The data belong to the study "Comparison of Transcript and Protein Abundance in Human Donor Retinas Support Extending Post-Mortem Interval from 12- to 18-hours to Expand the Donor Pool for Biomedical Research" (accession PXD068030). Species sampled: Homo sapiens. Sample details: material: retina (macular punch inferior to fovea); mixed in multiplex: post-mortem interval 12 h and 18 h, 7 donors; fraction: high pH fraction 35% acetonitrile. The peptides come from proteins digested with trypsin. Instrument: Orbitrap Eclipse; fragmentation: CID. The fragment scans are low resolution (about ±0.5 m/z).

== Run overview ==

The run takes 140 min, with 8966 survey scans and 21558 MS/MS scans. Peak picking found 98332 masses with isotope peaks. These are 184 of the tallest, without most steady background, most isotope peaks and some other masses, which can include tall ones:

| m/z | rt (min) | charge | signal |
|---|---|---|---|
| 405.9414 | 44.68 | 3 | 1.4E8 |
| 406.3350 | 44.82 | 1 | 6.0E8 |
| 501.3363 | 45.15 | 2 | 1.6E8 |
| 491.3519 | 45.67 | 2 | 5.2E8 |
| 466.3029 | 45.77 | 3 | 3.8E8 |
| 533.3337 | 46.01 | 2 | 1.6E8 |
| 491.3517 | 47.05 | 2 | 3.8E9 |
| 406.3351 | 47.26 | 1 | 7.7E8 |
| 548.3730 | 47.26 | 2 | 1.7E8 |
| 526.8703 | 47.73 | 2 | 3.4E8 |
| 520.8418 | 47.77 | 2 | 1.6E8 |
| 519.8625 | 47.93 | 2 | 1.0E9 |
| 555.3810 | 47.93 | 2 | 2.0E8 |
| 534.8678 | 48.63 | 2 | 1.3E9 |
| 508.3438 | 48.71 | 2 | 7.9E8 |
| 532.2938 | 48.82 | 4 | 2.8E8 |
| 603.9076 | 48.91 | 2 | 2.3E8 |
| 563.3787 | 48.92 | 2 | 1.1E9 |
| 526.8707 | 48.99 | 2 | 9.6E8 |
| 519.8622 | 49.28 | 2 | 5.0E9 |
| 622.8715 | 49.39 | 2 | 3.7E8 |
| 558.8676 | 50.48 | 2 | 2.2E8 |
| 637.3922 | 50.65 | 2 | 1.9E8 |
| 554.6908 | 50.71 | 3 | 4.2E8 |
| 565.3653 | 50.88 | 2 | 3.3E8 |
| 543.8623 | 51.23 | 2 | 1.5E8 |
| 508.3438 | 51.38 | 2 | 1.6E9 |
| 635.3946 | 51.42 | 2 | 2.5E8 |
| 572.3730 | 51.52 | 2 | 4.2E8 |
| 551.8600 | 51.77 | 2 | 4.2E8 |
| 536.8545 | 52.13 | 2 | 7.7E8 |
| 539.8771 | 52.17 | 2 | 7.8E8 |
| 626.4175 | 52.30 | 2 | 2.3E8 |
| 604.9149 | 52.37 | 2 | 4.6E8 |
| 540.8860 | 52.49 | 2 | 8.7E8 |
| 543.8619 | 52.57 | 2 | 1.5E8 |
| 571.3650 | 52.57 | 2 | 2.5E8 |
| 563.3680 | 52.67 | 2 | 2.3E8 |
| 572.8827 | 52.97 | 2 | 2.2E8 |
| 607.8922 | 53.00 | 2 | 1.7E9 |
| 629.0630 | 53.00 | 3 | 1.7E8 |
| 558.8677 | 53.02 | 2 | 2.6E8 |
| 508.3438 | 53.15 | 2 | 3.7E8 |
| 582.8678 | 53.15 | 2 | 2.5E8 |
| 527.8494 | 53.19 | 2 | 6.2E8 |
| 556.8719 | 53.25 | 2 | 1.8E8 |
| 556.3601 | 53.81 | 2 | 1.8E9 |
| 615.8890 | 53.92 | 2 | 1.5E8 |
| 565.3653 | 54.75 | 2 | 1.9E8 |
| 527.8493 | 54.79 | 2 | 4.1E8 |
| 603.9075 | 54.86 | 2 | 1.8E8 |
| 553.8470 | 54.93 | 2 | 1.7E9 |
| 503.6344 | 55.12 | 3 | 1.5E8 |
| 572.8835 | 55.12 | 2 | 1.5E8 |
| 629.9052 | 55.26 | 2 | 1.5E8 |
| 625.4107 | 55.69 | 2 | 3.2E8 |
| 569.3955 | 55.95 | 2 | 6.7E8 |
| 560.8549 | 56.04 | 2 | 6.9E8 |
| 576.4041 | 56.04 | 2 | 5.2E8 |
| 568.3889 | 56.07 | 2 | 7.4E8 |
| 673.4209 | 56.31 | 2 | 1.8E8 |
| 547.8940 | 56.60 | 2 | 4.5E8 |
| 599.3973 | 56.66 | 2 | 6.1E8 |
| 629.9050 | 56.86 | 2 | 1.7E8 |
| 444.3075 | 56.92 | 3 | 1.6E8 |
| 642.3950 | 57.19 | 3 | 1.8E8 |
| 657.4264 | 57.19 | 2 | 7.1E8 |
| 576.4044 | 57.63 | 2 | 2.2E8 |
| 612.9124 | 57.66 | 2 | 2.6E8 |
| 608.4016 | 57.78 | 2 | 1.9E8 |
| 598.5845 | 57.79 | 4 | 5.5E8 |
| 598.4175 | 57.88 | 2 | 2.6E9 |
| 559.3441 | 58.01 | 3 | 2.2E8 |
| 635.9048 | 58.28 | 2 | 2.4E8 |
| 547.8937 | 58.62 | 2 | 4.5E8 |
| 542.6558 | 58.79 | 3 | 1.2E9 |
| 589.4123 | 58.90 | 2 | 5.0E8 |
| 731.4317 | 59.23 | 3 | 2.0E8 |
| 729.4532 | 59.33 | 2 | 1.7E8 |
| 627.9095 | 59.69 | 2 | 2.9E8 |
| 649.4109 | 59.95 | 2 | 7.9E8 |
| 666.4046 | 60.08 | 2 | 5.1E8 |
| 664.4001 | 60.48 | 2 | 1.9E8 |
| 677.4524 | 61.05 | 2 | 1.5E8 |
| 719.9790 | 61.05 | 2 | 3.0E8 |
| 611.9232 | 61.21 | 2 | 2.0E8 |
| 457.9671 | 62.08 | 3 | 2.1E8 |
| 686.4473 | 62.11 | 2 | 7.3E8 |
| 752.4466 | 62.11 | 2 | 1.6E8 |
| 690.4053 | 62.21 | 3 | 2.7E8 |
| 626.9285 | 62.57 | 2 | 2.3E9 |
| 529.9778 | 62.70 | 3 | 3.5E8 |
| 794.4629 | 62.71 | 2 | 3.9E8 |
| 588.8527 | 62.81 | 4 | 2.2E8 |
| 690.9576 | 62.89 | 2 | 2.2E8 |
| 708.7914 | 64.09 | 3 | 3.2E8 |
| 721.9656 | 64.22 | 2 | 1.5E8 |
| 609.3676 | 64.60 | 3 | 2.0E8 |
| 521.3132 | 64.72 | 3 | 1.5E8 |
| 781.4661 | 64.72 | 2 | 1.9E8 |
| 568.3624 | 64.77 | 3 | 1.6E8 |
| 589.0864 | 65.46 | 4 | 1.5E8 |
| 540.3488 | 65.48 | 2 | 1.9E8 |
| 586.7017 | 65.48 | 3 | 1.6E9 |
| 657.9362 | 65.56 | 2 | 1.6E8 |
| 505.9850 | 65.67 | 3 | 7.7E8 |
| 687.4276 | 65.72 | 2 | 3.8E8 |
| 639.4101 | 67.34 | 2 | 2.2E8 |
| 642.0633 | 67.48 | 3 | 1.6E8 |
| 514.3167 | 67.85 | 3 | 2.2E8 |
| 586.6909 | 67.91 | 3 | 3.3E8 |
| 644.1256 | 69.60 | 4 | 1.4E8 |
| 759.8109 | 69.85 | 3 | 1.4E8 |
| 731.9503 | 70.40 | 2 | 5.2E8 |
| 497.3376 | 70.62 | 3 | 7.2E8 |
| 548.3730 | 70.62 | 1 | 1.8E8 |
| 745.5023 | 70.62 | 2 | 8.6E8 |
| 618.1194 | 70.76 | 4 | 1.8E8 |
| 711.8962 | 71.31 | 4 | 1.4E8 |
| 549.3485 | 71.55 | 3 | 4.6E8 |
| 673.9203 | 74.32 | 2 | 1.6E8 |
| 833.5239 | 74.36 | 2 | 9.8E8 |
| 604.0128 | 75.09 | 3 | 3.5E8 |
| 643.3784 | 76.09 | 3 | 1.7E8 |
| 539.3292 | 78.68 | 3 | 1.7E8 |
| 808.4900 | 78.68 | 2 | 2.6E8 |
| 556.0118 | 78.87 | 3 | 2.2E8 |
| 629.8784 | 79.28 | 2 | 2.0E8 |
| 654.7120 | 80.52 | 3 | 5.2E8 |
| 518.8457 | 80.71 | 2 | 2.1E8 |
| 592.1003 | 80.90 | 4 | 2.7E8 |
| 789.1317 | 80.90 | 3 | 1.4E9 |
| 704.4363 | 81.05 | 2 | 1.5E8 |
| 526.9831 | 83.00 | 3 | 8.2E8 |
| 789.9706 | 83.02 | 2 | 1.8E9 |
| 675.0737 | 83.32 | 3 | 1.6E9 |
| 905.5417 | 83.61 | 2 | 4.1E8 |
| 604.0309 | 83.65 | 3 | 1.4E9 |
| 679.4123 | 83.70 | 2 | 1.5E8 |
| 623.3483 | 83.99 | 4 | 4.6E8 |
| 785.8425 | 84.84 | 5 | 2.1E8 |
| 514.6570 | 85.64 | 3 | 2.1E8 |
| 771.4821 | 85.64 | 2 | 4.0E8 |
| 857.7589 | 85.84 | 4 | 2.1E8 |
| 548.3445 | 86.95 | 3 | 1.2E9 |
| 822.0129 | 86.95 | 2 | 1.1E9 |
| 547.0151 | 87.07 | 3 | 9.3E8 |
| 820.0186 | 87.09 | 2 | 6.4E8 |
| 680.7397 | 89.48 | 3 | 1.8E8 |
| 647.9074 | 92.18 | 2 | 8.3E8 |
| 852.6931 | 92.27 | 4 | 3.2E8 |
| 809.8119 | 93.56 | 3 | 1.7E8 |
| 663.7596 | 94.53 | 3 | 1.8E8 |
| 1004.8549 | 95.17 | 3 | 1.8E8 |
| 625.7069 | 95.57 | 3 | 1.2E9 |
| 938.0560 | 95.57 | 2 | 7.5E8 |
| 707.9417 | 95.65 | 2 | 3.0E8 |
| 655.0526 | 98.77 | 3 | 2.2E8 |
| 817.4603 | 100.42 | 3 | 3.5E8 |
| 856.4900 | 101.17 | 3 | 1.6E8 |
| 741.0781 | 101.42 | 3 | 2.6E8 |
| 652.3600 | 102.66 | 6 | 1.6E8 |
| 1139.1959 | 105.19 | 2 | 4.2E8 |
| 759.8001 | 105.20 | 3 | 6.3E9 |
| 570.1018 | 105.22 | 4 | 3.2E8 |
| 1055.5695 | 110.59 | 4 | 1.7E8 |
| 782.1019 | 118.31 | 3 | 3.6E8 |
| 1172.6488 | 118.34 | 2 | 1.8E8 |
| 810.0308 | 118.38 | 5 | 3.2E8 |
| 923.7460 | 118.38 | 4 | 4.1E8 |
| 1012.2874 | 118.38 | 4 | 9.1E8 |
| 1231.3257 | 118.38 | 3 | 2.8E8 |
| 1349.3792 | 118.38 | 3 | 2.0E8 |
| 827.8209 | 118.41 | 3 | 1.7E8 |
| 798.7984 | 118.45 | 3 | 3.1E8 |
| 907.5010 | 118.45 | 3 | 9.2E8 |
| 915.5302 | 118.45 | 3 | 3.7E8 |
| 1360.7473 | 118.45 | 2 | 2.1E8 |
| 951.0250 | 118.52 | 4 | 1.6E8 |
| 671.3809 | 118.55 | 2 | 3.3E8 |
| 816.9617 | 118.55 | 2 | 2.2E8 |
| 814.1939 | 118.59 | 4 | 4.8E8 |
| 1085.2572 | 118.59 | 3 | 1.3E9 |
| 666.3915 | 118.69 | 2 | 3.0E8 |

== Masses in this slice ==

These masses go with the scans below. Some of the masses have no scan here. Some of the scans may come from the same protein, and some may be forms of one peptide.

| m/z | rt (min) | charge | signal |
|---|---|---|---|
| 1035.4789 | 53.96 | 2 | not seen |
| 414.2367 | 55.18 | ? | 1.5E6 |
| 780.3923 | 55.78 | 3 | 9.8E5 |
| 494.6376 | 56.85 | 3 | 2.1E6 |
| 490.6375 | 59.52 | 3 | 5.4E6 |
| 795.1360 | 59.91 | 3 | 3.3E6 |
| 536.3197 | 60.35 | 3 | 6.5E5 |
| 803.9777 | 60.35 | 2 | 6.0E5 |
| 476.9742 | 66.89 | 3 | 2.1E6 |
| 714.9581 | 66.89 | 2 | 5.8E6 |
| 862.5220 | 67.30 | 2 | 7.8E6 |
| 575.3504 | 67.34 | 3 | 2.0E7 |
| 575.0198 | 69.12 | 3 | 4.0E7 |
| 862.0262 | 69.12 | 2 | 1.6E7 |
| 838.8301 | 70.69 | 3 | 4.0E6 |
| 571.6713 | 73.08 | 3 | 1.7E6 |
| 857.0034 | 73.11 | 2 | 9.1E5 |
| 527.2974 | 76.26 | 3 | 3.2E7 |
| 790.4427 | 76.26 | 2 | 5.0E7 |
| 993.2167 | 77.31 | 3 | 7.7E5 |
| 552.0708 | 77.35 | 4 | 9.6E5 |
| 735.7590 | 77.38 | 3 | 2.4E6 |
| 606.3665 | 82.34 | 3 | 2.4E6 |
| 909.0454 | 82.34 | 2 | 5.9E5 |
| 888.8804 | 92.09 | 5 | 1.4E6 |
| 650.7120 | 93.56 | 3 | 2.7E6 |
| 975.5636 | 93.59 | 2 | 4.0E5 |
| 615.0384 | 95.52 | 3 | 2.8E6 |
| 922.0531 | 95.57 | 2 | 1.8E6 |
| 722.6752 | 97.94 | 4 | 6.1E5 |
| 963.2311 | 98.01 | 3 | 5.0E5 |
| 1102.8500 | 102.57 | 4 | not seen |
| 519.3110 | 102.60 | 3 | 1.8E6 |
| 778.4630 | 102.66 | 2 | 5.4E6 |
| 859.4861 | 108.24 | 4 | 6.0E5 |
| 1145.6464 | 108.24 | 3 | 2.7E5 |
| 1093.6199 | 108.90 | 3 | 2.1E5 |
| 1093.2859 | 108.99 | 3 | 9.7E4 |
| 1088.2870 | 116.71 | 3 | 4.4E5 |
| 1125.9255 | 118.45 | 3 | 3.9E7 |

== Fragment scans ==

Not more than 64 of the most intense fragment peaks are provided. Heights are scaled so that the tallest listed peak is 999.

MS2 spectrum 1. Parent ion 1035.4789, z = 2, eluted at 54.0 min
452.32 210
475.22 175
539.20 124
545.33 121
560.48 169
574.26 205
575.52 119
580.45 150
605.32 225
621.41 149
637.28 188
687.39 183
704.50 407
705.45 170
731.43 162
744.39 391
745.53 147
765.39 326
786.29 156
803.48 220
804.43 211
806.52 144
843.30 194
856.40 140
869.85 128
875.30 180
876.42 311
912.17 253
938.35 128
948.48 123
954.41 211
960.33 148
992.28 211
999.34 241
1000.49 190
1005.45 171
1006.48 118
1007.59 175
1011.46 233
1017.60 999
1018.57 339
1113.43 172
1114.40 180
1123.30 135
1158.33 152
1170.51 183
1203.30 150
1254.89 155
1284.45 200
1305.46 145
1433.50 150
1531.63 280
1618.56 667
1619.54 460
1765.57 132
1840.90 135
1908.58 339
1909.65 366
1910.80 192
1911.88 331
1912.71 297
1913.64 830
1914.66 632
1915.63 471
Assigned peaks:
1618.56  y_19
1619.54  y_19 M+1
765.39  y_9
1531.63  y_18
912.17  y_10
999.34  y_11
452.32  b_1
1284.45  y_16
843.30  b_5
1000.49  y_11 M+1
637.28  y_7
1170.51  y_14
1113.43  y_13
786.29  b_4
1158.33  b_10
1433.50  b_13
580.45  y_6
1305.46  b_11
539.20  b_2
Top hit: [TMTpro]-FSSC[Carbamidomethyl]GGGGGSFGAGGGFGSR [confident, 99%]

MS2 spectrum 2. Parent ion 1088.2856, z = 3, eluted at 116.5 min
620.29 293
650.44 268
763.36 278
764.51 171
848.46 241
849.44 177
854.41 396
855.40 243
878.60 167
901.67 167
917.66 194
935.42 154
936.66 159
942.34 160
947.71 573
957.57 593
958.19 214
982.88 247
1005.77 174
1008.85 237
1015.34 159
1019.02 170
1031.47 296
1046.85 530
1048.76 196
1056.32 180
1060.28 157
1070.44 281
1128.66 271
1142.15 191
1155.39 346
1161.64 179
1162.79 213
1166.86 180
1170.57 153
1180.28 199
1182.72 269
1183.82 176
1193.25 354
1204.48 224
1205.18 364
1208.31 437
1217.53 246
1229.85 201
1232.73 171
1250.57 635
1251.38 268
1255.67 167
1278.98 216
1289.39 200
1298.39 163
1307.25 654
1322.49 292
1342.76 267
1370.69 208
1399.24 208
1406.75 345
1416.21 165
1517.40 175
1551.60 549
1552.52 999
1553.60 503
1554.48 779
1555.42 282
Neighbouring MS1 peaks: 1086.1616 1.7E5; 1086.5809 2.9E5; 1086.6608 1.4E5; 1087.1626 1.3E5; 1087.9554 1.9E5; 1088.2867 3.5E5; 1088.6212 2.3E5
Assigned peaks:
1307.25  b_18++
1250.57  b_17++
1046.85  b_14++
1208.31  y_16++
1193.25  b_16++
1406.75  b_20++
620.29  b_3
1322.49  y_18++
763.36  y_4
1128.66  b_15++
650.44  y_3
1342.76  b_19++
982.88  b_13++
848.46  b_5
1370.69  y_9
1161.64  b_8
764.51  y_4 M+1
1232.73  b_9
878.60  y_5
1298.39  b_18-H2O++
935.42  b_6
1170.57  y_7
Top hit: [TMTpro]-SLDLDSIIAEVK[TMTpro]AQ[Deamidated]YEDIAQK[TMTpro] [leaning, 75%]

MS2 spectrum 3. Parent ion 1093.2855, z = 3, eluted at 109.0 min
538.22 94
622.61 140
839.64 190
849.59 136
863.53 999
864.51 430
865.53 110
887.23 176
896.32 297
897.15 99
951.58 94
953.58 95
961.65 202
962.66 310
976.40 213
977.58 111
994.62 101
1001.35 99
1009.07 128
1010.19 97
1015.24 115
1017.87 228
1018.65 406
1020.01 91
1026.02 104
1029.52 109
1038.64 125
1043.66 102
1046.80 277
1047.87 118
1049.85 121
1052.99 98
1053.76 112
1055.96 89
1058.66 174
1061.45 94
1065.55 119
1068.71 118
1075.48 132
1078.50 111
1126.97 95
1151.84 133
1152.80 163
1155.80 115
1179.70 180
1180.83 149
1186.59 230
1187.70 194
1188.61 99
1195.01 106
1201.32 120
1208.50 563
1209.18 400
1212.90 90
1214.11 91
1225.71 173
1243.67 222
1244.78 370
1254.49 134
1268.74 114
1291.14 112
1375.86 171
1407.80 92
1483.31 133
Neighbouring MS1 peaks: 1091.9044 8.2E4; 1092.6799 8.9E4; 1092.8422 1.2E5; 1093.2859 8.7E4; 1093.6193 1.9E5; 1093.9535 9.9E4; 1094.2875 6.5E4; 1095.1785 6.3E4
Assigned peaks:
863.53  y_5
1208.50  b_20++
864.51  y_5 M+1
1046.80  b_17++
1186.59  y_8
1017.87  b_16++
1243.67  y_9
976.40  y_6
961.65  b_15++
1187.70  y_8 M+1
839.64  b_13++
1179.70  b_8
1225.71  y_9-H2O
1180.83  b_8 M+1
1151.84  b_19++
1009.07  b_16-H2O++
1065.55  b_7
977.58  y_6 M+1
1001.35  y_16++
538.22  y_2
Top hit: [TMTpro]-LGTFLQTNPTGNEIMIGPLLPDISK[TMTpro] [fairly confident, 90%]

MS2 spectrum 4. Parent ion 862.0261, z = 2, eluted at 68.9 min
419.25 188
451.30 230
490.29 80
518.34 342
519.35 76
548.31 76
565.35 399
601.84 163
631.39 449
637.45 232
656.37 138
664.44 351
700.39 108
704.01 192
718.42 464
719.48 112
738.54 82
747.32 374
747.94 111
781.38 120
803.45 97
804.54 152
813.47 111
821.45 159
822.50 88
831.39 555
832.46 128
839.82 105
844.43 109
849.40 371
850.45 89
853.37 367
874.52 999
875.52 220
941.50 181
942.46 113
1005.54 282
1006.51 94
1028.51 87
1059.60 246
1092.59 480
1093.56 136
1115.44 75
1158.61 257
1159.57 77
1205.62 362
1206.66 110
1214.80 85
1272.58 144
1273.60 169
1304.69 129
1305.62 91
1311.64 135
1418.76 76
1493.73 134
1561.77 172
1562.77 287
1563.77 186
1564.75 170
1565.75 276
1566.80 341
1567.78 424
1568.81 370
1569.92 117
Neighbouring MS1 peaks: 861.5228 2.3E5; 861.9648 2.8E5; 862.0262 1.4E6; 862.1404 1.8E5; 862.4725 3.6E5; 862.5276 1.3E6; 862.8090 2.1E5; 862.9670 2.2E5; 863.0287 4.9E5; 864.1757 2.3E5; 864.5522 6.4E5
Assigned peaks:
874.52  y_5
831.39  b_5-H2O
1092.59  y_7
718.42  b_4
631.39  b_3
565.35  y_2
849.40  b_5
853.37  precursor-H2O++
1205.62  y_8
664.44  y_3
518.34  b_2
1005.54  y_6
1158.61  b_8
1059.60  b_7
451.30  y_1
875.52  y_5 M+1
419.25  b_1
821.45  a_5
1272.58  b_9
1093.56  y_7 M+1
1304.69  y_9
719.48  b_4 M+1
1206.66  y_8 M+1
700.39  b_4-H2O
1006.51  y_6 M+1
1305.62  y_9 M+1
850.45  b_5 M+1
490.29  a_2
1159.57  b_8 M+1
548.31  y_2-NH3
519.35  b_2 M+1
Top hit: [TMTpro]-NVLSMPIVNK[TMTpro] [confident, 99%]

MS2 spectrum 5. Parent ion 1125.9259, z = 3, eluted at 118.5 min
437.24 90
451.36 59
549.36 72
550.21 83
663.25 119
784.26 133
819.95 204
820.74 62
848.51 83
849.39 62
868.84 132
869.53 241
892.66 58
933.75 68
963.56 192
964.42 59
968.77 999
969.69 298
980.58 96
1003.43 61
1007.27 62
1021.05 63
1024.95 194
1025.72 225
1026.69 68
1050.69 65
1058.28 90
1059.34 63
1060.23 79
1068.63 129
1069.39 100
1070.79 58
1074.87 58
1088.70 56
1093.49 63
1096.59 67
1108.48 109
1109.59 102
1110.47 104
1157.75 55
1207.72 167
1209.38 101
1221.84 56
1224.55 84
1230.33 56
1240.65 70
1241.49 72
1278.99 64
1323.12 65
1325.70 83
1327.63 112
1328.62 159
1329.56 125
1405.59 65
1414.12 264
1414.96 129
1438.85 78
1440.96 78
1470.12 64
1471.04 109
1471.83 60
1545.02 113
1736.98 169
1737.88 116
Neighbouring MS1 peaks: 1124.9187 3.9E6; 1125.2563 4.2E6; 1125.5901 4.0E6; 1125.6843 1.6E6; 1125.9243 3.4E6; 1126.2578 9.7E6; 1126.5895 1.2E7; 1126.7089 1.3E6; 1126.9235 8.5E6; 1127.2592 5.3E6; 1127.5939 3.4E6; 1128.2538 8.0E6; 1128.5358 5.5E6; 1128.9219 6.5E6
Assigned peaks:
968.77  b_16++
1024.95  b_17++
963.56  b_7-NH3
1736.98  b_14
1207.72  b_20++
868.84  b_14++
1068.63  b_18++
663.25  y_5
1737.88  b_14 M+1
1327.63  y_11
1109.59  y_9 or b_8
980.58  b_7
437.24  y_3
550.21  y_4
848.51  y_7
1240.65  y_10
1323.12  y_23++
964.42  b_7-NH3 M+1
Top hit: [TMTpro]-GIGTVTFEQSIEAVQAISMFNGQLLFDR [confident, 99%]

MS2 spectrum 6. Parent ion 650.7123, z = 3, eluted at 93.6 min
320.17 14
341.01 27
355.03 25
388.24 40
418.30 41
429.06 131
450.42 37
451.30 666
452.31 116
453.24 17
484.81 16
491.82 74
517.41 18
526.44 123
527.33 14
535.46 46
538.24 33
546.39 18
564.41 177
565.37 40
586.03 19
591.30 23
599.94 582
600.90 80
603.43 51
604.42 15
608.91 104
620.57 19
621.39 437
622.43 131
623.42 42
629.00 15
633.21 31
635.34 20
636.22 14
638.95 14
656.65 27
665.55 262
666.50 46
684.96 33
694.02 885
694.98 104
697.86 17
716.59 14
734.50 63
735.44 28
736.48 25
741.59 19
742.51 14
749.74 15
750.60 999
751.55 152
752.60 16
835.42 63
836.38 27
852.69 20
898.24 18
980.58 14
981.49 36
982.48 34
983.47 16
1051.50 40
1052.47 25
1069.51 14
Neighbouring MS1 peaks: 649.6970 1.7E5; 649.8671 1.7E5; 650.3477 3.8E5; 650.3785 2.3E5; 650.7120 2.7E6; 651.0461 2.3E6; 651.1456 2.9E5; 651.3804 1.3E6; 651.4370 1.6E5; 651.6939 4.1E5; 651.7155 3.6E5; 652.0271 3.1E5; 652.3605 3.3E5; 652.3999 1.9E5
Assigned peaks:
750.60  b_11++
694.02  b_10++
451.30  y_1
599.94  b_8-H2O++
621.39  y_3
665.55  b_9++
564.41  y_2
622.43  y_3 M+1
526.44  b_7-H2O++
452.31  y_1 M+1
608.91  b_8++
491.82  b_6++
835.42  b_5
734.50  y_4
603.43  y_3-H2O
535.46  b_7++
1051.50  b_7-H2O
565.37  y_2 M+1
684.96  b_10-H2O++
735.44  y_4 M+1
836.38  b_5 M+1
604.42  y_3-H2O M+1
1069.51  b_7
Top hit: [TMTpro]-ESNTVFSFLGLK[TMTpro] [confident, 99%]

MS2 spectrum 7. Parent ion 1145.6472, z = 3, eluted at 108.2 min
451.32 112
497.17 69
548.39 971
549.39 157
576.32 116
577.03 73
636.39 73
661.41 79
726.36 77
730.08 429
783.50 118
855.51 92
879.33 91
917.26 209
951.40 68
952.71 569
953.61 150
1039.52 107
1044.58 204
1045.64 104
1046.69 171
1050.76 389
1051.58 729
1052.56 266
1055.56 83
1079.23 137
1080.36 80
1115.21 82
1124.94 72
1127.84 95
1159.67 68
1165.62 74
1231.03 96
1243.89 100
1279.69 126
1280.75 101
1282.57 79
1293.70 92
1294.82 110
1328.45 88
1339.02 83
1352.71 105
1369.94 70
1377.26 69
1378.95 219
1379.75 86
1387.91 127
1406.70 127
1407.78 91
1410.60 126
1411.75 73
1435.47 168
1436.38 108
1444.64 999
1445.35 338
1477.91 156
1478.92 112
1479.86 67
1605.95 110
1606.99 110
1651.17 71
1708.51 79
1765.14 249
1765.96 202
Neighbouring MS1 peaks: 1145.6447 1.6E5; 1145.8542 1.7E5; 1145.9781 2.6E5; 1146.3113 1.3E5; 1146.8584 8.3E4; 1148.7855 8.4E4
Assigned peaks:
1444.64  b_27++
548.39  y_2
730.08  y_11++
1378.95  b_26-H2O++ or a_11
917.26  b_16++
1044.58  y_7
1046.69  b_19++
1435.47  b_27-H2O++
549.39  y_2 M+1
1477.91  b_12
1387.91  b_26++
783.50  b_4
1478.92  b_12 M+1
451.32  y_1
1606.99  b_14 M+1
1605.95  b_14
1352.71  b_25++
1045.64  y_7 M+1
1293.70  b_10
661.41  y_3
636.39  b_3
1159.67  y_8
Top hit: [TMTpro]-AIFFPAATGILAGANISGDLADPQSAIPK[TMTpro] [confident, 99%]

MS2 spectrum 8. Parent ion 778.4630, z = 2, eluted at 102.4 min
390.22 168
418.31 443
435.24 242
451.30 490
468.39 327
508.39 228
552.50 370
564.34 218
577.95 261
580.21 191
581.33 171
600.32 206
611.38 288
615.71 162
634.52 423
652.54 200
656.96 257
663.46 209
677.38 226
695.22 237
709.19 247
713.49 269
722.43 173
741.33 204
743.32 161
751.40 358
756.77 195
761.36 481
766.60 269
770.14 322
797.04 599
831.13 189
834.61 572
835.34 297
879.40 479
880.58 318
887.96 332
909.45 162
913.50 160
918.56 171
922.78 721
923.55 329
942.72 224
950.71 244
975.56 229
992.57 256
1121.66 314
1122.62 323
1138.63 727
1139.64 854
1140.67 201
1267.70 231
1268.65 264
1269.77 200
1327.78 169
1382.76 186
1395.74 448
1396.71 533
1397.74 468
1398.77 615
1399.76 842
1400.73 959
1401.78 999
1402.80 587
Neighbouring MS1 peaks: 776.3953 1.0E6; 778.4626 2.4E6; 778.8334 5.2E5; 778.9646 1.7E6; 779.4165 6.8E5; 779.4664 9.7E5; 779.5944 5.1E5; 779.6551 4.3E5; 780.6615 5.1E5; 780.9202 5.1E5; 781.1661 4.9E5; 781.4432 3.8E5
Assigned peaks:
1138.63  y_9
879.40  b_5
418.31  b_1
880.58  b_5 M+1
1121.66  b_7
766.60  b_4
1268.65  b_8
992.57  b_6
435.24  y_3
695.22  b_3
975.56  y_8
677.38  y_5 or b_3-H2O
564.34  y_4
1269.77  b_8 M+1
390.22  a_1
Top hit: [TMTpro]-IYNALIEFIR [confident, 99%]

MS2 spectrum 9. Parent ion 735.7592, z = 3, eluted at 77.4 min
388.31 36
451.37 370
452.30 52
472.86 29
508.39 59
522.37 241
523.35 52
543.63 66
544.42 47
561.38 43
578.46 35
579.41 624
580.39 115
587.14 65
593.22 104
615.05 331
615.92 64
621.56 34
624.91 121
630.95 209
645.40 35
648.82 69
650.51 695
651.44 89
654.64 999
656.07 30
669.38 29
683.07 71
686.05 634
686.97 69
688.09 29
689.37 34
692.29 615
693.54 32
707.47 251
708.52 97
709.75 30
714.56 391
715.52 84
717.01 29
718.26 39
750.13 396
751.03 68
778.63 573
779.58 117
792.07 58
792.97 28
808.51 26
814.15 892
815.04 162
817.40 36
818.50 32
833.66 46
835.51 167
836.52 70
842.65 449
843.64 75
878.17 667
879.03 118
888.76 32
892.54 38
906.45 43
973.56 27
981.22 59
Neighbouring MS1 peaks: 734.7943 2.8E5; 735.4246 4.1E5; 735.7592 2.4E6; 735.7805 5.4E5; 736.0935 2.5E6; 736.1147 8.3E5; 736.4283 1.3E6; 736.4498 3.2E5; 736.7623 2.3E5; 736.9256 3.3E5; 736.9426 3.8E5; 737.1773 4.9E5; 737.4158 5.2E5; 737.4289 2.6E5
Assigned peaks:
814.15  b_19++
650.51  y_4 or b_14++
878.17  b_21++
686.05  b_15++
579.41  y_3
778.63  b_18++ or y_6
842.65  b_20++
750.13  b_17++
714.56  b_16++
451.37  y_1
615.05  b_13++
707.47  y_5
522.37  y_2
835.51  y_7
580.39  y_3 M+1
708.52  y_5 M+1
836.52  y_7 M+1
523.35  y_2 M+1
452.30  y_1 M+1
Top hit: [TMTpro]-AAAAAAAAAAAAAAAGAGAGAK[TMTpro] [fairly confident, 90%]

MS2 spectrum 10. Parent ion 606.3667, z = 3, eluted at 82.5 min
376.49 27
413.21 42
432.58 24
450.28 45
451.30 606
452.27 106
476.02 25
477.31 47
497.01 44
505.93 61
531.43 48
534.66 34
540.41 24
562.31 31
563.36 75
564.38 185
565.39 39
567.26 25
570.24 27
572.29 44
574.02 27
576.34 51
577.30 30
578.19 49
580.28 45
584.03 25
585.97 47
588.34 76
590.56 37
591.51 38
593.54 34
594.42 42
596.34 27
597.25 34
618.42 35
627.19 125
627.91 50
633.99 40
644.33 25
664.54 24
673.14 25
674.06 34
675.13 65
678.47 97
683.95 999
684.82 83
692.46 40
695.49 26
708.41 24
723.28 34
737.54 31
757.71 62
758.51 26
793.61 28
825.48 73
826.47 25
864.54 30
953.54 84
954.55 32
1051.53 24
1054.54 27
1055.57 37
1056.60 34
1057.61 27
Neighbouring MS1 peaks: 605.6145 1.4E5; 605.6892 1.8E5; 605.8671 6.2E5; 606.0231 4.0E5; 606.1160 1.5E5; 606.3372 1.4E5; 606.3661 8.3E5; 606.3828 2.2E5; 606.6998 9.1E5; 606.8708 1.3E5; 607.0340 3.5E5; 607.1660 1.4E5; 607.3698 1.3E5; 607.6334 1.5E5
Assigned peaks:
683.95  b_9++
451.30  y_1
564.38  y_2
627.19  b_8++
452.27  y_1 M+1
678.47  b_3
953.54  b_5
825.48  b_4
531.43  b_2
692.46  y_3
565.39  y_2 M+1
954.55  b_5 M+1
864.54  y_5
826.47  b_4 M+1
Top hit: [TMTpro]-IIFFQGDQLK[TMTpro] [confident, 99%]

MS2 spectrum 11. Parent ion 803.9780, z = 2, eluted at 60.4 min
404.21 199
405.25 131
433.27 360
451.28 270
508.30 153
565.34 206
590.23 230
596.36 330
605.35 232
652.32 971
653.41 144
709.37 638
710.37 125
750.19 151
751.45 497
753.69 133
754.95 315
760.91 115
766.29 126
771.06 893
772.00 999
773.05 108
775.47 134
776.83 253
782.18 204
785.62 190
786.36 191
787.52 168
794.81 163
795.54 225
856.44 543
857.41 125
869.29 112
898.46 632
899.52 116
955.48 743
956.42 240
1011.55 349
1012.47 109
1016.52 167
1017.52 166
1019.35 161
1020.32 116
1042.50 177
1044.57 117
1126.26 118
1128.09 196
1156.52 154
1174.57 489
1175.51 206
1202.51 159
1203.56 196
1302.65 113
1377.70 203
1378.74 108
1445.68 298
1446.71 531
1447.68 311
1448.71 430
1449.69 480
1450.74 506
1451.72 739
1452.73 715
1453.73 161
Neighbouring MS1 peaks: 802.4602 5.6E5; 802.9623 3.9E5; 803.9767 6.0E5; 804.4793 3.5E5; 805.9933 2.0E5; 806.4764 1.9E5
Assigned peaks:
652.32  y_3
955.48  b_5
709.37  b_3
898.46  y_5
856.44  b_4
751.45  y_4
1174.57  y_7
433.27  b_1
1011.55  y_6
596.36  b_2
451.28  y_1
956.42  b_5 M+1
1175.51  y_7 M+1
565.34  y_2
1042.50  b_6
794.81  precursor-H2O++
1156.52  b_7
653.41  y_3 M+1
710.37  b_3 M+1
857.41  b_4 M+1
899.52  y_5 M+1
1012.47  y_6 M+1
Top hit: [TMTpro]-QYLFVSNK[TMTpro] [confident, 99%]

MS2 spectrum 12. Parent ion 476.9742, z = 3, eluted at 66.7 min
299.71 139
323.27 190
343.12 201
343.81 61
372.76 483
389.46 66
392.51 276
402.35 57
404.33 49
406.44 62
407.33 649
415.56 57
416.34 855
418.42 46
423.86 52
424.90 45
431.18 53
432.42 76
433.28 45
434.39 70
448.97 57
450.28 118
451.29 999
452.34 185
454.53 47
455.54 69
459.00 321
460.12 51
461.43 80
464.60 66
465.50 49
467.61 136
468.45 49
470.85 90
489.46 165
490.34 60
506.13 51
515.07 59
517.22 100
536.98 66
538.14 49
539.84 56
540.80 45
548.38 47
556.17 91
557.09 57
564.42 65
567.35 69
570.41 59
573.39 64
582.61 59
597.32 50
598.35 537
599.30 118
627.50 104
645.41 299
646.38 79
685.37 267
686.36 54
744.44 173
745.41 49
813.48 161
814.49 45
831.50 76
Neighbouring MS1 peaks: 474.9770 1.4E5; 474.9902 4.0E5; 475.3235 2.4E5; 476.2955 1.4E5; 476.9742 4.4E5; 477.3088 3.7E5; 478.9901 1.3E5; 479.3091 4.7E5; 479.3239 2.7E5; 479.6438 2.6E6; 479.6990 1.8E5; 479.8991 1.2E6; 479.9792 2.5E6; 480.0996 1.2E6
Assigned peaks:
451.29  y_1
416.34  b_5++
407.33  b_5-H2O++
598.35  y_2
372.76  b_4++
645.41  b_3
685.37  y_3
343.12  y_3++
323.27  b_3++
452.34  y_1 M+1
744.44  b_4
813.48  b_5-H2O
299.71  y_2++
599.30  y_2 M+1
517.22  b_2
646.38  b_3 M+1
831.50  b_5
686.36  y_3 M+1
745.41  b_4 M+1
404.33  b_1
Top hit: [TMTpro]-VLQVSFK[TMTpro] [confident, 99%]

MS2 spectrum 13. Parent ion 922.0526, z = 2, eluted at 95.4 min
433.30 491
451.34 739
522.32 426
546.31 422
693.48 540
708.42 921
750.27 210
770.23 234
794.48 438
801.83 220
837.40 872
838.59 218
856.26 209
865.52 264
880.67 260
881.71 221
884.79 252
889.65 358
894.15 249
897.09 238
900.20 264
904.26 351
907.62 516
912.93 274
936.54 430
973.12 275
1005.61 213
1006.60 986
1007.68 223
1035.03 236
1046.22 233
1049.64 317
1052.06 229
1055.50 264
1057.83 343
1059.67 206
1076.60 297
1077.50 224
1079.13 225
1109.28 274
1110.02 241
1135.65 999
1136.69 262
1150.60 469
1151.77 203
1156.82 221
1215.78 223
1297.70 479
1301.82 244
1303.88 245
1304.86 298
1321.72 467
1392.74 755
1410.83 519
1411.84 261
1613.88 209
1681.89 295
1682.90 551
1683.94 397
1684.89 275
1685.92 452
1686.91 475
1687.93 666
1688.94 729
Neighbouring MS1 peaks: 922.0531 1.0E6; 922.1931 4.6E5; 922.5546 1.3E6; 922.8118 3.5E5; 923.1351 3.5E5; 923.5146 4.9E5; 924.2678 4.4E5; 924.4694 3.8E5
Assigned peaks:
1135.65  b_7
1006.60  b_6
708.42  y_3
837.40  y_4
1392.74  b_9
451.34  y_1
693.48  b_3
1410.83  y_9
907.62  b_5
433.30  b_1
1297.70  y_8
1150.60  y_7
1321.72  b_8
794.48  b_4
936.54  y_5
522.32  y_2
546.31  b_2
1049.64  y_6
912.93  precursor-H2O++
1136.69  b_7 M+1
1411.84  y_9 M+1
1007.68  b_6 M+1
838.59  y_4 M+1
1151.77  y_7 M+1
Top hit: [TMTpro]-QLFTLVEWAK[TMTpro] [confident, 99%]

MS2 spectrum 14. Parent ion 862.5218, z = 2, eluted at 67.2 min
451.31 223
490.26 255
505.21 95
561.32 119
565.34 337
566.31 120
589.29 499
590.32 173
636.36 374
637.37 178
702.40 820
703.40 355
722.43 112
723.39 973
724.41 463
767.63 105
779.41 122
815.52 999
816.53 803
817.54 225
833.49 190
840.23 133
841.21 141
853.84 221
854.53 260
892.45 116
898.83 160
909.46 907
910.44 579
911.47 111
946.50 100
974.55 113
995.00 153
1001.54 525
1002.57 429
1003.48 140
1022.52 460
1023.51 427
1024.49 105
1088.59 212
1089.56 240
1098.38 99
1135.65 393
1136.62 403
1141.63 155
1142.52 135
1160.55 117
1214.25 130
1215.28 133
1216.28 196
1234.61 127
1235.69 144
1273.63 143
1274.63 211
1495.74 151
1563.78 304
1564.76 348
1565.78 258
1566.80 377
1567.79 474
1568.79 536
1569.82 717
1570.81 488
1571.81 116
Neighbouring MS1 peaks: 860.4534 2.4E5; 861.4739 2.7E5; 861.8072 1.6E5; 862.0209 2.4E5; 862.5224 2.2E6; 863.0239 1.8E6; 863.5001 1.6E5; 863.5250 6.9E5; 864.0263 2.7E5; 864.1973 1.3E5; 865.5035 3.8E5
Assigned peaks:
815.52  b_5
723.39  y_4
909.46  y_5
702.40  b_4
910.44  y_5 M+1
1001.54  b_6
589.29  b_3
724.41  y_4 M+1
1022.52  y_6
1135.65  y_7
636.36  y_3
703.40  b_4 M+1
565.34  y_2
490.26  b_2
451.31  y_1
1088.59  b_7
637.37  y_3 M+1
590.32  b_3 M+1
1141.63  b_8-H2O
1273.63  b_9
1142.52  b_8-H2O M+1
1234.61  y_8
566.31  y_2 M+1
561.32  a_3
892.45  y_5-NH3
Top hit: [TMTpro]-GQVLLWSANK[TMTpro] [confident, 99%]

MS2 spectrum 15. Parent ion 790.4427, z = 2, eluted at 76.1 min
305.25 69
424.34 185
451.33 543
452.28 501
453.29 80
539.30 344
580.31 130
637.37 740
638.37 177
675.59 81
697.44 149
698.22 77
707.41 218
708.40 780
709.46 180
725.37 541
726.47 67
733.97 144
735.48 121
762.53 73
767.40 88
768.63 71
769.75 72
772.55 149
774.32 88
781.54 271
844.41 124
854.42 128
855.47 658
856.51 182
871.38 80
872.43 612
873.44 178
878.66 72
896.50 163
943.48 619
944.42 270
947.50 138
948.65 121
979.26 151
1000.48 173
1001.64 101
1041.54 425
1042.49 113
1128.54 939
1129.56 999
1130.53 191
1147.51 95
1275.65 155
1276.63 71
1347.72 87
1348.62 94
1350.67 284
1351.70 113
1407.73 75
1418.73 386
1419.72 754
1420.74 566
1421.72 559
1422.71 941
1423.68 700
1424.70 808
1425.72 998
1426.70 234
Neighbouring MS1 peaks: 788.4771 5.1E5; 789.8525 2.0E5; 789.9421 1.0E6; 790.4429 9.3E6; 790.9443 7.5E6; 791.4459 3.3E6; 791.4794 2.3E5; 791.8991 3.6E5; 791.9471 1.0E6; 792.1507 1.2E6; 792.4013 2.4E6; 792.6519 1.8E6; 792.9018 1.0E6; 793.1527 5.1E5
Assigned peaks:
1129.56  b_7
1128.54  y_7
708.40  y_4
637.37  y_3
855.47  y_5
943.48  b_5
872.43  b_4
451.33  y_1
725.37  b_3
1041.54  y_6
539.30  b_2
781.54  precursor-H2O++
944.42  b_5 M+1
707.41  b_3-H2O
1130.53  b_7 M+1
424.34  a_1
856.51  y_5 M+1
709.46  y_4 M+1
873.44  b_4 M+1
638.37  y_3 M+1
1000.48  b_6
697.44  a_3
580.31  y_2
854.42  b_4-H2O
844.41  a_4
1042.49  y_6 M+1
1001.64  b_6 M+1
726.47  b_3 M+1
Top hit: [TMTpro]-FSWFAGEK[TMTpro] [confident, 99%]

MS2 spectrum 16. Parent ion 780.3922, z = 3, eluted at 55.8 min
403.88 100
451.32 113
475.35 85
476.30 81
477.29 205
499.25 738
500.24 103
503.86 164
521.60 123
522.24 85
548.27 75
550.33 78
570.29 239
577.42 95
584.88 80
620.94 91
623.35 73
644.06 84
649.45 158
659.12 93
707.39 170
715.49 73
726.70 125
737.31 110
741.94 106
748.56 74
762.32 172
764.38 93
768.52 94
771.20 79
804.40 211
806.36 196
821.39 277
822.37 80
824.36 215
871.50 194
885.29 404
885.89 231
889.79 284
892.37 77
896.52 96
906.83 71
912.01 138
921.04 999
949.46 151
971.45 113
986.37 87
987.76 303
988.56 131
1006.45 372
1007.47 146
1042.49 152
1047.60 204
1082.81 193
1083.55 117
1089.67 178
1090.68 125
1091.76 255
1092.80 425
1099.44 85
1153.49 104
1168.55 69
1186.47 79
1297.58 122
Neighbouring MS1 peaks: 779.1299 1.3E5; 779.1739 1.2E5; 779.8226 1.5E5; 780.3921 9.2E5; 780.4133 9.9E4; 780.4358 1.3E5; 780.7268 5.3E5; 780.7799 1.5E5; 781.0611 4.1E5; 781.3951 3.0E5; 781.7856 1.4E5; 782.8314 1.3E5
Assigned peaks:
921.04  b_18++
499.25  y_5
885.29  b_17++
1006.45  y_12
821.39  y_9
570.29  y_6
824.36  b_6
804.40  y_9-NH3
1047.60  b_21++
806.36  b_6-H2O
707.39  y_7
503.86  y_12++
649.45  y_15++
1042.49  b_8
949.46  y_11
1007.47  y_12 M+1
912.01  b_18-H2O++
1297.58  y_15
971.45  b_7
737.31  b_5
1153.49  y_13
500.24  y_5 M+1
577.42  y_13++
764.38  y_8
620.94  y_14++
1099.44  b_9
475.35  y_11++
822.37  y_9 M+1
1186.47  b_10
550.33  b_9++
892.37  y_10
623.35  b_3
715.49  b_13-H2O++
1168.55  b_10-H2O
Top hit: [TMTpro]-GNFGGSFAGSFGGAGGHAPGVAR [confident, 99%]

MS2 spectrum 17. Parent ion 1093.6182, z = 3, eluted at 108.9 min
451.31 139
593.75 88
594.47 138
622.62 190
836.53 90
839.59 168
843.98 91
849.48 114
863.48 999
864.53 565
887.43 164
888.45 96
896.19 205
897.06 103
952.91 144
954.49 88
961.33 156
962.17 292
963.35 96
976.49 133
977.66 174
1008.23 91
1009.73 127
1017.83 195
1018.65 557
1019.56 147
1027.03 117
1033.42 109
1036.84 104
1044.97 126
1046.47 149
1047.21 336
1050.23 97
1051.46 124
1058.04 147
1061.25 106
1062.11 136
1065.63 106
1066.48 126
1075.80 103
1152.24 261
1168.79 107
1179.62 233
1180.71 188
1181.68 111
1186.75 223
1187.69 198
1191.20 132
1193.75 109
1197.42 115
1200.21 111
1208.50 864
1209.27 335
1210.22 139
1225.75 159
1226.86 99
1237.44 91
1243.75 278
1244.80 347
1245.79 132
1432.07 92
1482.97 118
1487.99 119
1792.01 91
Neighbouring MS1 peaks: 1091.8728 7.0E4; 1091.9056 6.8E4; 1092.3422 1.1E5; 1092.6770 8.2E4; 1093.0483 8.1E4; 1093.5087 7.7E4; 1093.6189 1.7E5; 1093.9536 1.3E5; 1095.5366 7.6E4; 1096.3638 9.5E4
Assigned peaks:
863.48  y_5
1208.50  b_20++
864.53  y_5 M+1
1243.75  y_9
1179.62  b_8
1186.75  y_8
896.19  b_14++
1187.69  y_8 M+1
622.62  y_9++
1180.71  b_8 M+1
839.59  b_13++
1225.75  y_9-H2O
1046.47  b_17++
451.31  y_1
976.49  y_6
1487.99  y_11
1168.79  y_8-H2O
1065.63  b_7
1226.86  y_9-H2O M+1
1050.23  y_17++
836.53  b_5
Top hit: [TMTpro]-LGTFLQTNPTGNEIMIGPLLPDISK[TMTpro] via the M+1 peak [leaning, 75%]; or [TMTpro]-LGTFLQTN[Deamidated]PTGNEIMIGPLLPDISK[TMTpro] [doubtful, 10%]
Either deamidation, or the instrument picked a heavier isotope.

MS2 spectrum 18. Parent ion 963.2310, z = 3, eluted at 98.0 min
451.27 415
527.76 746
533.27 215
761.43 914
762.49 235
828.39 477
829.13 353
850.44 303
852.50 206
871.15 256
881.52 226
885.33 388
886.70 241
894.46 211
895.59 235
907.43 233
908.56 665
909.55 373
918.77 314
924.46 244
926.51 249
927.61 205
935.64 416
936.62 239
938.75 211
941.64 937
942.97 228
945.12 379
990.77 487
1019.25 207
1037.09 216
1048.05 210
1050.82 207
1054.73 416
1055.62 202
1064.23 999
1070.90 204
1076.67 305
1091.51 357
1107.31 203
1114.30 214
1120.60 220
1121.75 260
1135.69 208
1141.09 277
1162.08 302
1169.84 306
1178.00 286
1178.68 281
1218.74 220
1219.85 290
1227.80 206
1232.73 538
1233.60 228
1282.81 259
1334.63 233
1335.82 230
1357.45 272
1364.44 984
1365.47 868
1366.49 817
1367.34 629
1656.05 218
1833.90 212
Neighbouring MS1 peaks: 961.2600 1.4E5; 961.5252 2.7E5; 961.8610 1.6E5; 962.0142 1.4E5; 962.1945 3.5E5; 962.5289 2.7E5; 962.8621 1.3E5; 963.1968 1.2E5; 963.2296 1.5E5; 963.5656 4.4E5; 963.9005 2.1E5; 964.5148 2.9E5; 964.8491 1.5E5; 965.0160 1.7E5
Assigned peaks:
1064.23  y_13++
761.43  b_4
908.56  b_5
1232.73  b_8
990.77  y_12++
828.39  y_9++
1054.73  y_4
451.27  y_1
885.33  y_10++
909.55  b_5 M+1
1169.84  y_5
1162.08  b_15++
1178.68  y_15++
1121.75  y_14++
1282.81  y_6
762.49  b_4 M+1
1233.60  b_8 M+1
1656.05  y_9
533.27  b_2
1833.90  b_13
1055.62  y_4 M+1
Top hit: [TMTpro]-LDLDFPNLPYLLDGK[TMTpro]NK[TMTpro] [confident, 99%]

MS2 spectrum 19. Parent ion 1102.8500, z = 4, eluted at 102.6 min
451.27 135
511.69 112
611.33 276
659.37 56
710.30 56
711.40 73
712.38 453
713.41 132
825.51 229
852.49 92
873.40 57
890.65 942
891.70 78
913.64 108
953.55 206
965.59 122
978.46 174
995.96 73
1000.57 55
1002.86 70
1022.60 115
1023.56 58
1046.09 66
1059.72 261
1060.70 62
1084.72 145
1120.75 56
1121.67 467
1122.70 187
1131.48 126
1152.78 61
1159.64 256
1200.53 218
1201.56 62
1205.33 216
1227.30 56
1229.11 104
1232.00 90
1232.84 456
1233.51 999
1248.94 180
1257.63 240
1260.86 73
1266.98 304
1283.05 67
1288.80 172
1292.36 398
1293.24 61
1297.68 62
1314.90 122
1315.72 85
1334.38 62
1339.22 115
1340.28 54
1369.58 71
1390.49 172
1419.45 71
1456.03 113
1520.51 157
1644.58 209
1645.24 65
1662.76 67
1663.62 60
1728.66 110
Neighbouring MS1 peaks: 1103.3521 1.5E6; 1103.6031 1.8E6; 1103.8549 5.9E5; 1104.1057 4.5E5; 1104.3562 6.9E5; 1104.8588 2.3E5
Assigned peaks:
890.65  b_11++
1121.67  b_8
712.38  y_3
1292.36  b_19++
1266.98  y_20++
611.33  y_2
1059.72  b_14++
1257.63  y_20-H2O++
825.51  y_4
1205.33  b_17++
1644.58  y_24++
953.55  y_5
1122.70  b_8 M+1
1248.94  b_18++
1390.49  b_21++
1520.51  b_23++
1084.72  y_6
451.27  y_1
713.41  y_3 M+1
1131.48  b_16++
965.59  b_6
1022.60  b_7
1456.03  b_22++
1728.66  b_27++
913.64  y_13++
852.49  b_5
1369.58  y_9
1662.76  b_26++
1023.56  b_7 M+1
1000.57  y_15++
Top hit: [TMTpro]-AYLTVLGVPEK[TMTpro]PQISGFSSPVMEGDLMQLTC[Carbamidomethyl]K[TMTpro] [confident, 99%]

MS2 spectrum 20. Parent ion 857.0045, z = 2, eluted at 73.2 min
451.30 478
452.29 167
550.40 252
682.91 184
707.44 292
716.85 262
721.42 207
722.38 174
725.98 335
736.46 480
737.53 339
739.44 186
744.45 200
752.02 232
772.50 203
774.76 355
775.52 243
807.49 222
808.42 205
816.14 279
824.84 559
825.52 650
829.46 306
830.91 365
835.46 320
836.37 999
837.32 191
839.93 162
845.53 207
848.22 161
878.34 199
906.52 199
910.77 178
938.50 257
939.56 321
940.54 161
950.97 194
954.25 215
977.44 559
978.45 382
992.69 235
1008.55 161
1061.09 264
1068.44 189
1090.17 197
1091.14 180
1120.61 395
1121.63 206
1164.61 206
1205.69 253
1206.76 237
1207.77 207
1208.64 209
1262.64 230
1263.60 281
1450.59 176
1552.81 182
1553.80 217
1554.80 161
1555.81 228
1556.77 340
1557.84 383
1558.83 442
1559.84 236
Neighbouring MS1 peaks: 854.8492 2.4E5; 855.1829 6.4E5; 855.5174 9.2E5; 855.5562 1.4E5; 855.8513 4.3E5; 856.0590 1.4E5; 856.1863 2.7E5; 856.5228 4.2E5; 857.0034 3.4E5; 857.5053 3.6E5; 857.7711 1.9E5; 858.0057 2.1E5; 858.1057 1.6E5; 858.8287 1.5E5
Assigned peaks:
977.44  b_6
736.46  y_3
451.30  y_1
978.45  b_6 M+1
835.46  y_4
550.40  y_2
1262.64  b_8
807.49  b_4
906.52  y_5
878.34  b_5
452.29  y_1 M+1
848.22  precursor-H2O++
Top hit: [TMTpro]-SQWTAVWVK[TMTpro] [fairly confident, 90%]

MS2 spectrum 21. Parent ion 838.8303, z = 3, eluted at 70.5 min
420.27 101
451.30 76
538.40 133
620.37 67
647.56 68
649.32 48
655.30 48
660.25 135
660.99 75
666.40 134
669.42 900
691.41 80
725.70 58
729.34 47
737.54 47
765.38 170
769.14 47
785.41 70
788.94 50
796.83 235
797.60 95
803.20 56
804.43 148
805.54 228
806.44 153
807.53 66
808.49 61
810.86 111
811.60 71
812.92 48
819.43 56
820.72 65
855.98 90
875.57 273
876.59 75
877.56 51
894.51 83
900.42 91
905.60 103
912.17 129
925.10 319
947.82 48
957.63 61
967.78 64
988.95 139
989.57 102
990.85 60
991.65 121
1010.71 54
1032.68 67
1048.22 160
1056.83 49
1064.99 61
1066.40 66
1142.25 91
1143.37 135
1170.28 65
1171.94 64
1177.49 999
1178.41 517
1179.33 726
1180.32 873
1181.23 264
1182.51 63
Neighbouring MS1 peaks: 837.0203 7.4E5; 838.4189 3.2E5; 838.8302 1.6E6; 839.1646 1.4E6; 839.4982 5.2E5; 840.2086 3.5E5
Assigned peaks:
1177.49  y_7
669.42  b_7++
1178.41  y_7 M+1
925.10  b_11++
875.57  b_10++
805.54  y_8++
765.38  y_4
1048.22  y_13++
804.43  b_5
988.95  b_12++
666.40  y_3
538.40  y_2
991.65  y_12++
810.86  b_9++
905.60  b_6
420.27  b_1
855.98  y_9++
894.51  y_5
691.41  b_4
451.30  y_1
620.37  b_3
1032.68  b_13++
649.32  y_3-NH3
Top hit: [TMTpro]-DLSAITK[TMTpro]PWEVQSK[TMTpro] [confident, 99%]

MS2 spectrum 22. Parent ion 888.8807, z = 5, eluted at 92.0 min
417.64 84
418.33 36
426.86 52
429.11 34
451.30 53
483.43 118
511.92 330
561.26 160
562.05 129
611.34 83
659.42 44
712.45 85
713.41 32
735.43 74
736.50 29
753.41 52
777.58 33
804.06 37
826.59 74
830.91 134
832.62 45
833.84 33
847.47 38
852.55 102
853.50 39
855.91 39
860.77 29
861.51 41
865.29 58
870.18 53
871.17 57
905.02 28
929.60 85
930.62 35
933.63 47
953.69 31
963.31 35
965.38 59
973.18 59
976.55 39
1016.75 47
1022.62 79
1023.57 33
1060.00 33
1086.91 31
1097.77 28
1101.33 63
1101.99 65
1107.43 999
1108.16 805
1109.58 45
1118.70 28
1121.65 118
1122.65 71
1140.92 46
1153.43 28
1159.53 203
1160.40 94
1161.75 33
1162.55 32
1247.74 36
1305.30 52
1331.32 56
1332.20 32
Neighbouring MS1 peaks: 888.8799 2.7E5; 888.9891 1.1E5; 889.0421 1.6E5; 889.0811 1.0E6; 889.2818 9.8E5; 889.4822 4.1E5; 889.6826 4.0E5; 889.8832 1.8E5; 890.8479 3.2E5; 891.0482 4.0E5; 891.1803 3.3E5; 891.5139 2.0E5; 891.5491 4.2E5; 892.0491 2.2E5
Against scan 19, this peptide measures about 32.00 Da heavier. The peaks in common include that scan's b_5, b_7, b_8, y_1, y_2 and y_3. Shifted by that mass, divided by the ion's charge: scan 19's y_13++ to 929.60.
Assigned peaks:
1107.43  y_24+++
511.92  b_7++
1159.53  y_26+++
561.26  b_8++
1121.65  b_8
483.43  b_6++
852.55  b_5
929.60  y_13++
712.45  y_3
611.34  y_2
1022.62  b_7
735.43  b_4-H2O
1331.32  y_21++
451.30  y_1
753.41  b_4
853.50  b_5 M+1
1023.57  b_7 M+1
713.41  y_3 M+1
736.50  b_4-H2O M+1
1118.70  y_17++
Top hit: [TMTpro]-AYLTVLGVPEK[TMTpro]PQISGFSSPVM[Oxidation]EGDLM[Oxidation]QLTC[Carbamidomethyl]K[TMTpro] [confident, 99%]

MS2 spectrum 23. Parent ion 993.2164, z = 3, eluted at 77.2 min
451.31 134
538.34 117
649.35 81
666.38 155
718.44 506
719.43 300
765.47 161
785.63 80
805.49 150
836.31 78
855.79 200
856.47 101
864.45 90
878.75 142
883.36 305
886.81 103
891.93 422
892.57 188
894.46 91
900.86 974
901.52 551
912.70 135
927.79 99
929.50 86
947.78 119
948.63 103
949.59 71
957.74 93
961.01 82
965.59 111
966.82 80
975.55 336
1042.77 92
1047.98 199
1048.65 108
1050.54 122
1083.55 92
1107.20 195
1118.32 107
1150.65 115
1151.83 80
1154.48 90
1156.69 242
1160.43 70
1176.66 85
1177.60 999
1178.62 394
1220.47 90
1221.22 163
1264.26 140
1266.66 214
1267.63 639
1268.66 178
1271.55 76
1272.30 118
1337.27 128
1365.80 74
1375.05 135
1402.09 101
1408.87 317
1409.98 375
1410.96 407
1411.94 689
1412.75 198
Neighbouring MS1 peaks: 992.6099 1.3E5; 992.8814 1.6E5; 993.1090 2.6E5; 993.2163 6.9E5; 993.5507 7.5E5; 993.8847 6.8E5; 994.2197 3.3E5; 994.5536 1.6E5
Against scan 21, the neutral mass is about 463.16 Da heavier. The peaks in common include scan 21's y_2, y_3, y_4, y_5, y_7, y_8++, y_9++ and y_13++. Moved by the same mass, divided by the ion's charge: that scan's b_1 to 883.36 (b_5 here), b_3 to 1083.55 (b_7 here), b_4 to 1154.48 (b_8 here), b_5 to 1267.63 (b_9 here), b_7++ to 900.86 (b_11++ here).
Assigned peaks:
1177.60  y_7
900.86  b_11++
1267.63  b_9
891.93  b_11-H2O++
1178.62  y_7 M+1
883.36  b_5
1156.69  b_15++
1047.98  y_13++
1107.20  b_14++
1268.66  b_9 M+1
765.47  y_4
666.38  y_3
805.49  y_8++
1264.26  b_17++
912.70  y_10++
451.31  y_1
538.34  y_2
856.47  y_9++
1042.77  b_13++
1083.55  b_7
894.46  y_5
1154.48  b_8
1176.66  y_15-H2O++
649.35  y_3-NH3
1271.55  y_17++
Top hit: [TMTpro]-MTAC[Carbamidomethyl]DLSAITK[TMTpro]PWEVQSK[TMTpro] [confident, 99%]

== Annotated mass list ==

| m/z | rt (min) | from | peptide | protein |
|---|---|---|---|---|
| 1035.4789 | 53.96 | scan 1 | [TMTpro]-FSSC[Carbamidomethyl]GGGGGSFGAGGGFGSR | KRT1 (or a close relative), a contaminant |
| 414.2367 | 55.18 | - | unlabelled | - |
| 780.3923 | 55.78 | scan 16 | [TMTpro]-GNFGGSFAGSFGGAGGHAPGVAR | HNRNPM |
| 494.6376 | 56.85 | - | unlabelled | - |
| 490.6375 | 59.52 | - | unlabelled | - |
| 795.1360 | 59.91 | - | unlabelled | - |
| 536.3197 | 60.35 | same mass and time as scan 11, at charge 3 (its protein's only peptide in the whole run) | [TMTpro]-QYLFVSNK[TMTpro] | COG3 (rests on one peptide) |
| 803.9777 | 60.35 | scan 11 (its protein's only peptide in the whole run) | [TMTpro]-QYLFVSNK[TMTpro] | COG3 (rests on one peptide) |
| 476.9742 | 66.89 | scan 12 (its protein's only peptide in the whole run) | [TMTpro]-VLQVSFK[TMTpro] | ELAVL4 (or a close relative) (rests on one peptide) |
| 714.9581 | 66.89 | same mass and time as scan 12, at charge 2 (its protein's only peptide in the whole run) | [TMTpro]-VLQVSFK[TMTpro] | ELAVL4 (or a close relative) (rests on one peptide) |
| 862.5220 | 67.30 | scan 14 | [TMTpro]-GQVLLWSANK[TMTpro] | PDE6B |
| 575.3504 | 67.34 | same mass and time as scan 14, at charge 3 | [TMTpro]-GQVLLWSANK[TMTpro] | PDE6B |
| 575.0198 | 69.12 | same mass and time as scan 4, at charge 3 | [TMTpro]-NVLSMPIVNK[TMTpro] | PDE6B (or a close relative) |
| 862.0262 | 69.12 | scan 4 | [TMTpro]-NVLSMPIVNK[TMTpro] | PDE6B (or a close relative) |
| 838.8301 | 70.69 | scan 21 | [TMTpro]-DLSAITK[TMTpro]PWEVQSK[TMTpro] | PDE6B |
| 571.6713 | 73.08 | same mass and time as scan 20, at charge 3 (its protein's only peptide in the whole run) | [TMTpro]-SQWTAVWVK[TMTpro] | SERINC1 (rests on one peptide) |
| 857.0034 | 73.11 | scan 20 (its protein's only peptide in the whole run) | [TMTpro]-SQWTAVWVK[TMTpro] | SERINC1 (rests on one peptide) |
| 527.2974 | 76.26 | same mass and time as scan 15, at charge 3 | [TMTpro]-FSWFAGEK[TMTpro] | GSTM3 |
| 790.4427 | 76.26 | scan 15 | [TMTpro]-FSWFAGEK[TMTpro] | GSTM3 |
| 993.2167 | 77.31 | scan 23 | [TMTpro]-MTAC[Carbamidomethyl]DLSAITK[TMTpro]PWEVQSK[TMTpro] | PDE6B |
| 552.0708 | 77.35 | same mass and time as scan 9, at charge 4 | [TMTpro]-AAAAAAAAAAAAAAAGAGAGAK[TMTpro] | SLC12A2 |
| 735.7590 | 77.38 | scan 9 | [TMTpro]-AAAAAAAAAAAAAAAGAGAGAK[TMTpro] | SLC12A2 |
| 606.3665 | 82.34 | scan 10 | [TMTpro]-IIFFQGDQLK[TMTpro] | ATP6V0A1 |
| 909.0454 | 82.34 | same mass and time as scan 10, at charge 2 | [TMTpro]-IIFFQGDQLK[TMTpro] | ATP6V0A1 |
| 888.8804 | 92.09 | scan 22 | [TMTpro]-AYLTVLGVPEK[TMTpro]PQISGFSSPVM[Oxidation]EGDLM[Oxidation]QLTC[Carbamidomethyl]K[TMTpro] | CADM2 |
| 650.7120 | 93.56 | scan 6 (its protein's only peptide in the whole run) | [TMTpro]-ESNTVFSFLGLK[TMTpro] | SH3BGRL2 (rests on one peptide) |
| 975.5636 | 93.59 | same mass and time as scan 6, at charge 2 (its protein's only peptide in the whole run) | [TMTpro]-ESNTVFSFLGLK[TMTpro] | SH3BGRL2 (rests on one peptide) |
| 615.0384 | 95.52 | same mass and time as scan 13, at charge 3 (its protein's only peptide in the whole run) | [TMTpro]-QLFTLVEWAK[TMTpro] | RXRB (or a close relative) (rests on one peptide) |
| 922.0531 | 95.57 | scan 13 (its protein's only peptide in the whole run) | [TMTpro]-QLFTLVEWAK[TMTpro] | RXRB (or a close relative) (rests on one peptide) |
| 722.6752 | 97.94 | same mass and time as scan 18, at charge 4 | [TMTpro]-LDLDFPNLPYLLDGK[TMTpro]NK[TMTpro] | GSTM3 |
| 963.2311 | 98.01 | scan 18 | [TMTpro]-LDLDFPNLPYLLDGK[TMTpro]NK[TMTpro] | GSTM3 |
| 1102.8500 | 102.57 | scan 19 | [TMTpro]-AYLTVLGVPEK[TMTpro]PQISGFSSPVMEGDLMQLTC[Carbamidomethyl]K[TMTpro] | CADM2 |
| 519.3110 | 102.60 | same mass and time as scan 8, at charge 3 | [TMTpro]-IYNALIEFIR | TARS1 |
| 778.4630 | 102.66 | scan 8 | [TMTpro]-IYNALIEFIR | TARS1 |
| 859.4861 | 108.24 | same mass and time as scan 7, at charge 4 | [TMTpro]-AIFFPAATGILAGANISGDLADPQSAIPK[TMTpro] | SLC12A2 |
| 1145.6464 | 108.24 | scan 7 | [TMTpro]-AIFFPAATGILAGANISGDLADPQSAIPK[TMTpro] | SLC12A2 |
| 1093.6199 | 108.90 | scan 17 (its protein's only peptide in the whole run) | [TMTpro]-LGTFLQTNPTGNEIMIGPLLPDISK[TMTpro] via the M+1 peak (uncertain) | RBM48 (rests on one peptide) |
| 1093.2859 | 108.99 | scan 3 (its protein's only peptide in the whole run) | [TMTpro]-LGTFLQTNPTGNEIMIGPLLPDISK[TMTpro] | RBM48 (rests on one peptide) |
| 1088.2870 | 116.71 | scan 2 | [TMTpro]-SLDLDSIIAEVK[TMTpro]AQ[Deamidated]YEDIAQK[TMTpro] (uncertain) | KRT1 (or a close relative), a contaminant, if the peptide is right |
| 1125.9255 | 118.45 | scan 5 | [TMTpro]-GIGTVTFEQSIEAVQAISMFNGQLLFDR | HNRNPM |

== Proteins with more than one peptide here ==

- Scans 4, 14, 21 and 23: 4 peptides of Rod cGMP-specific 3',5'-cyclic phosphodiesterase subunit beta (PDE6B, P35913). These scans cover residues 236-245, 382-391 and 714-731 of its 854 residues. 1 of the peptides could also come from a close relative.
- Scans 5 and 16: 2 peptides of Heterogeneous nuclear ribonucleoprotein M (HNRNPM, P52272). These scans cover residues 245-272 and 628-650 of its 730 residues.
- Scans 7 and 9: 2 peptides of Solute carrier family 12 member 2 (SLC12A2, P55011). These scans cover residues 93-114 and 492-520 of its 1212 residues.
- Scans 15 and 18: 2 peptides of Glutathione S-transferase Mu 3 (GSTM3, P21266). These scans cover residues 57-73 and 149-156 of its 225 residues.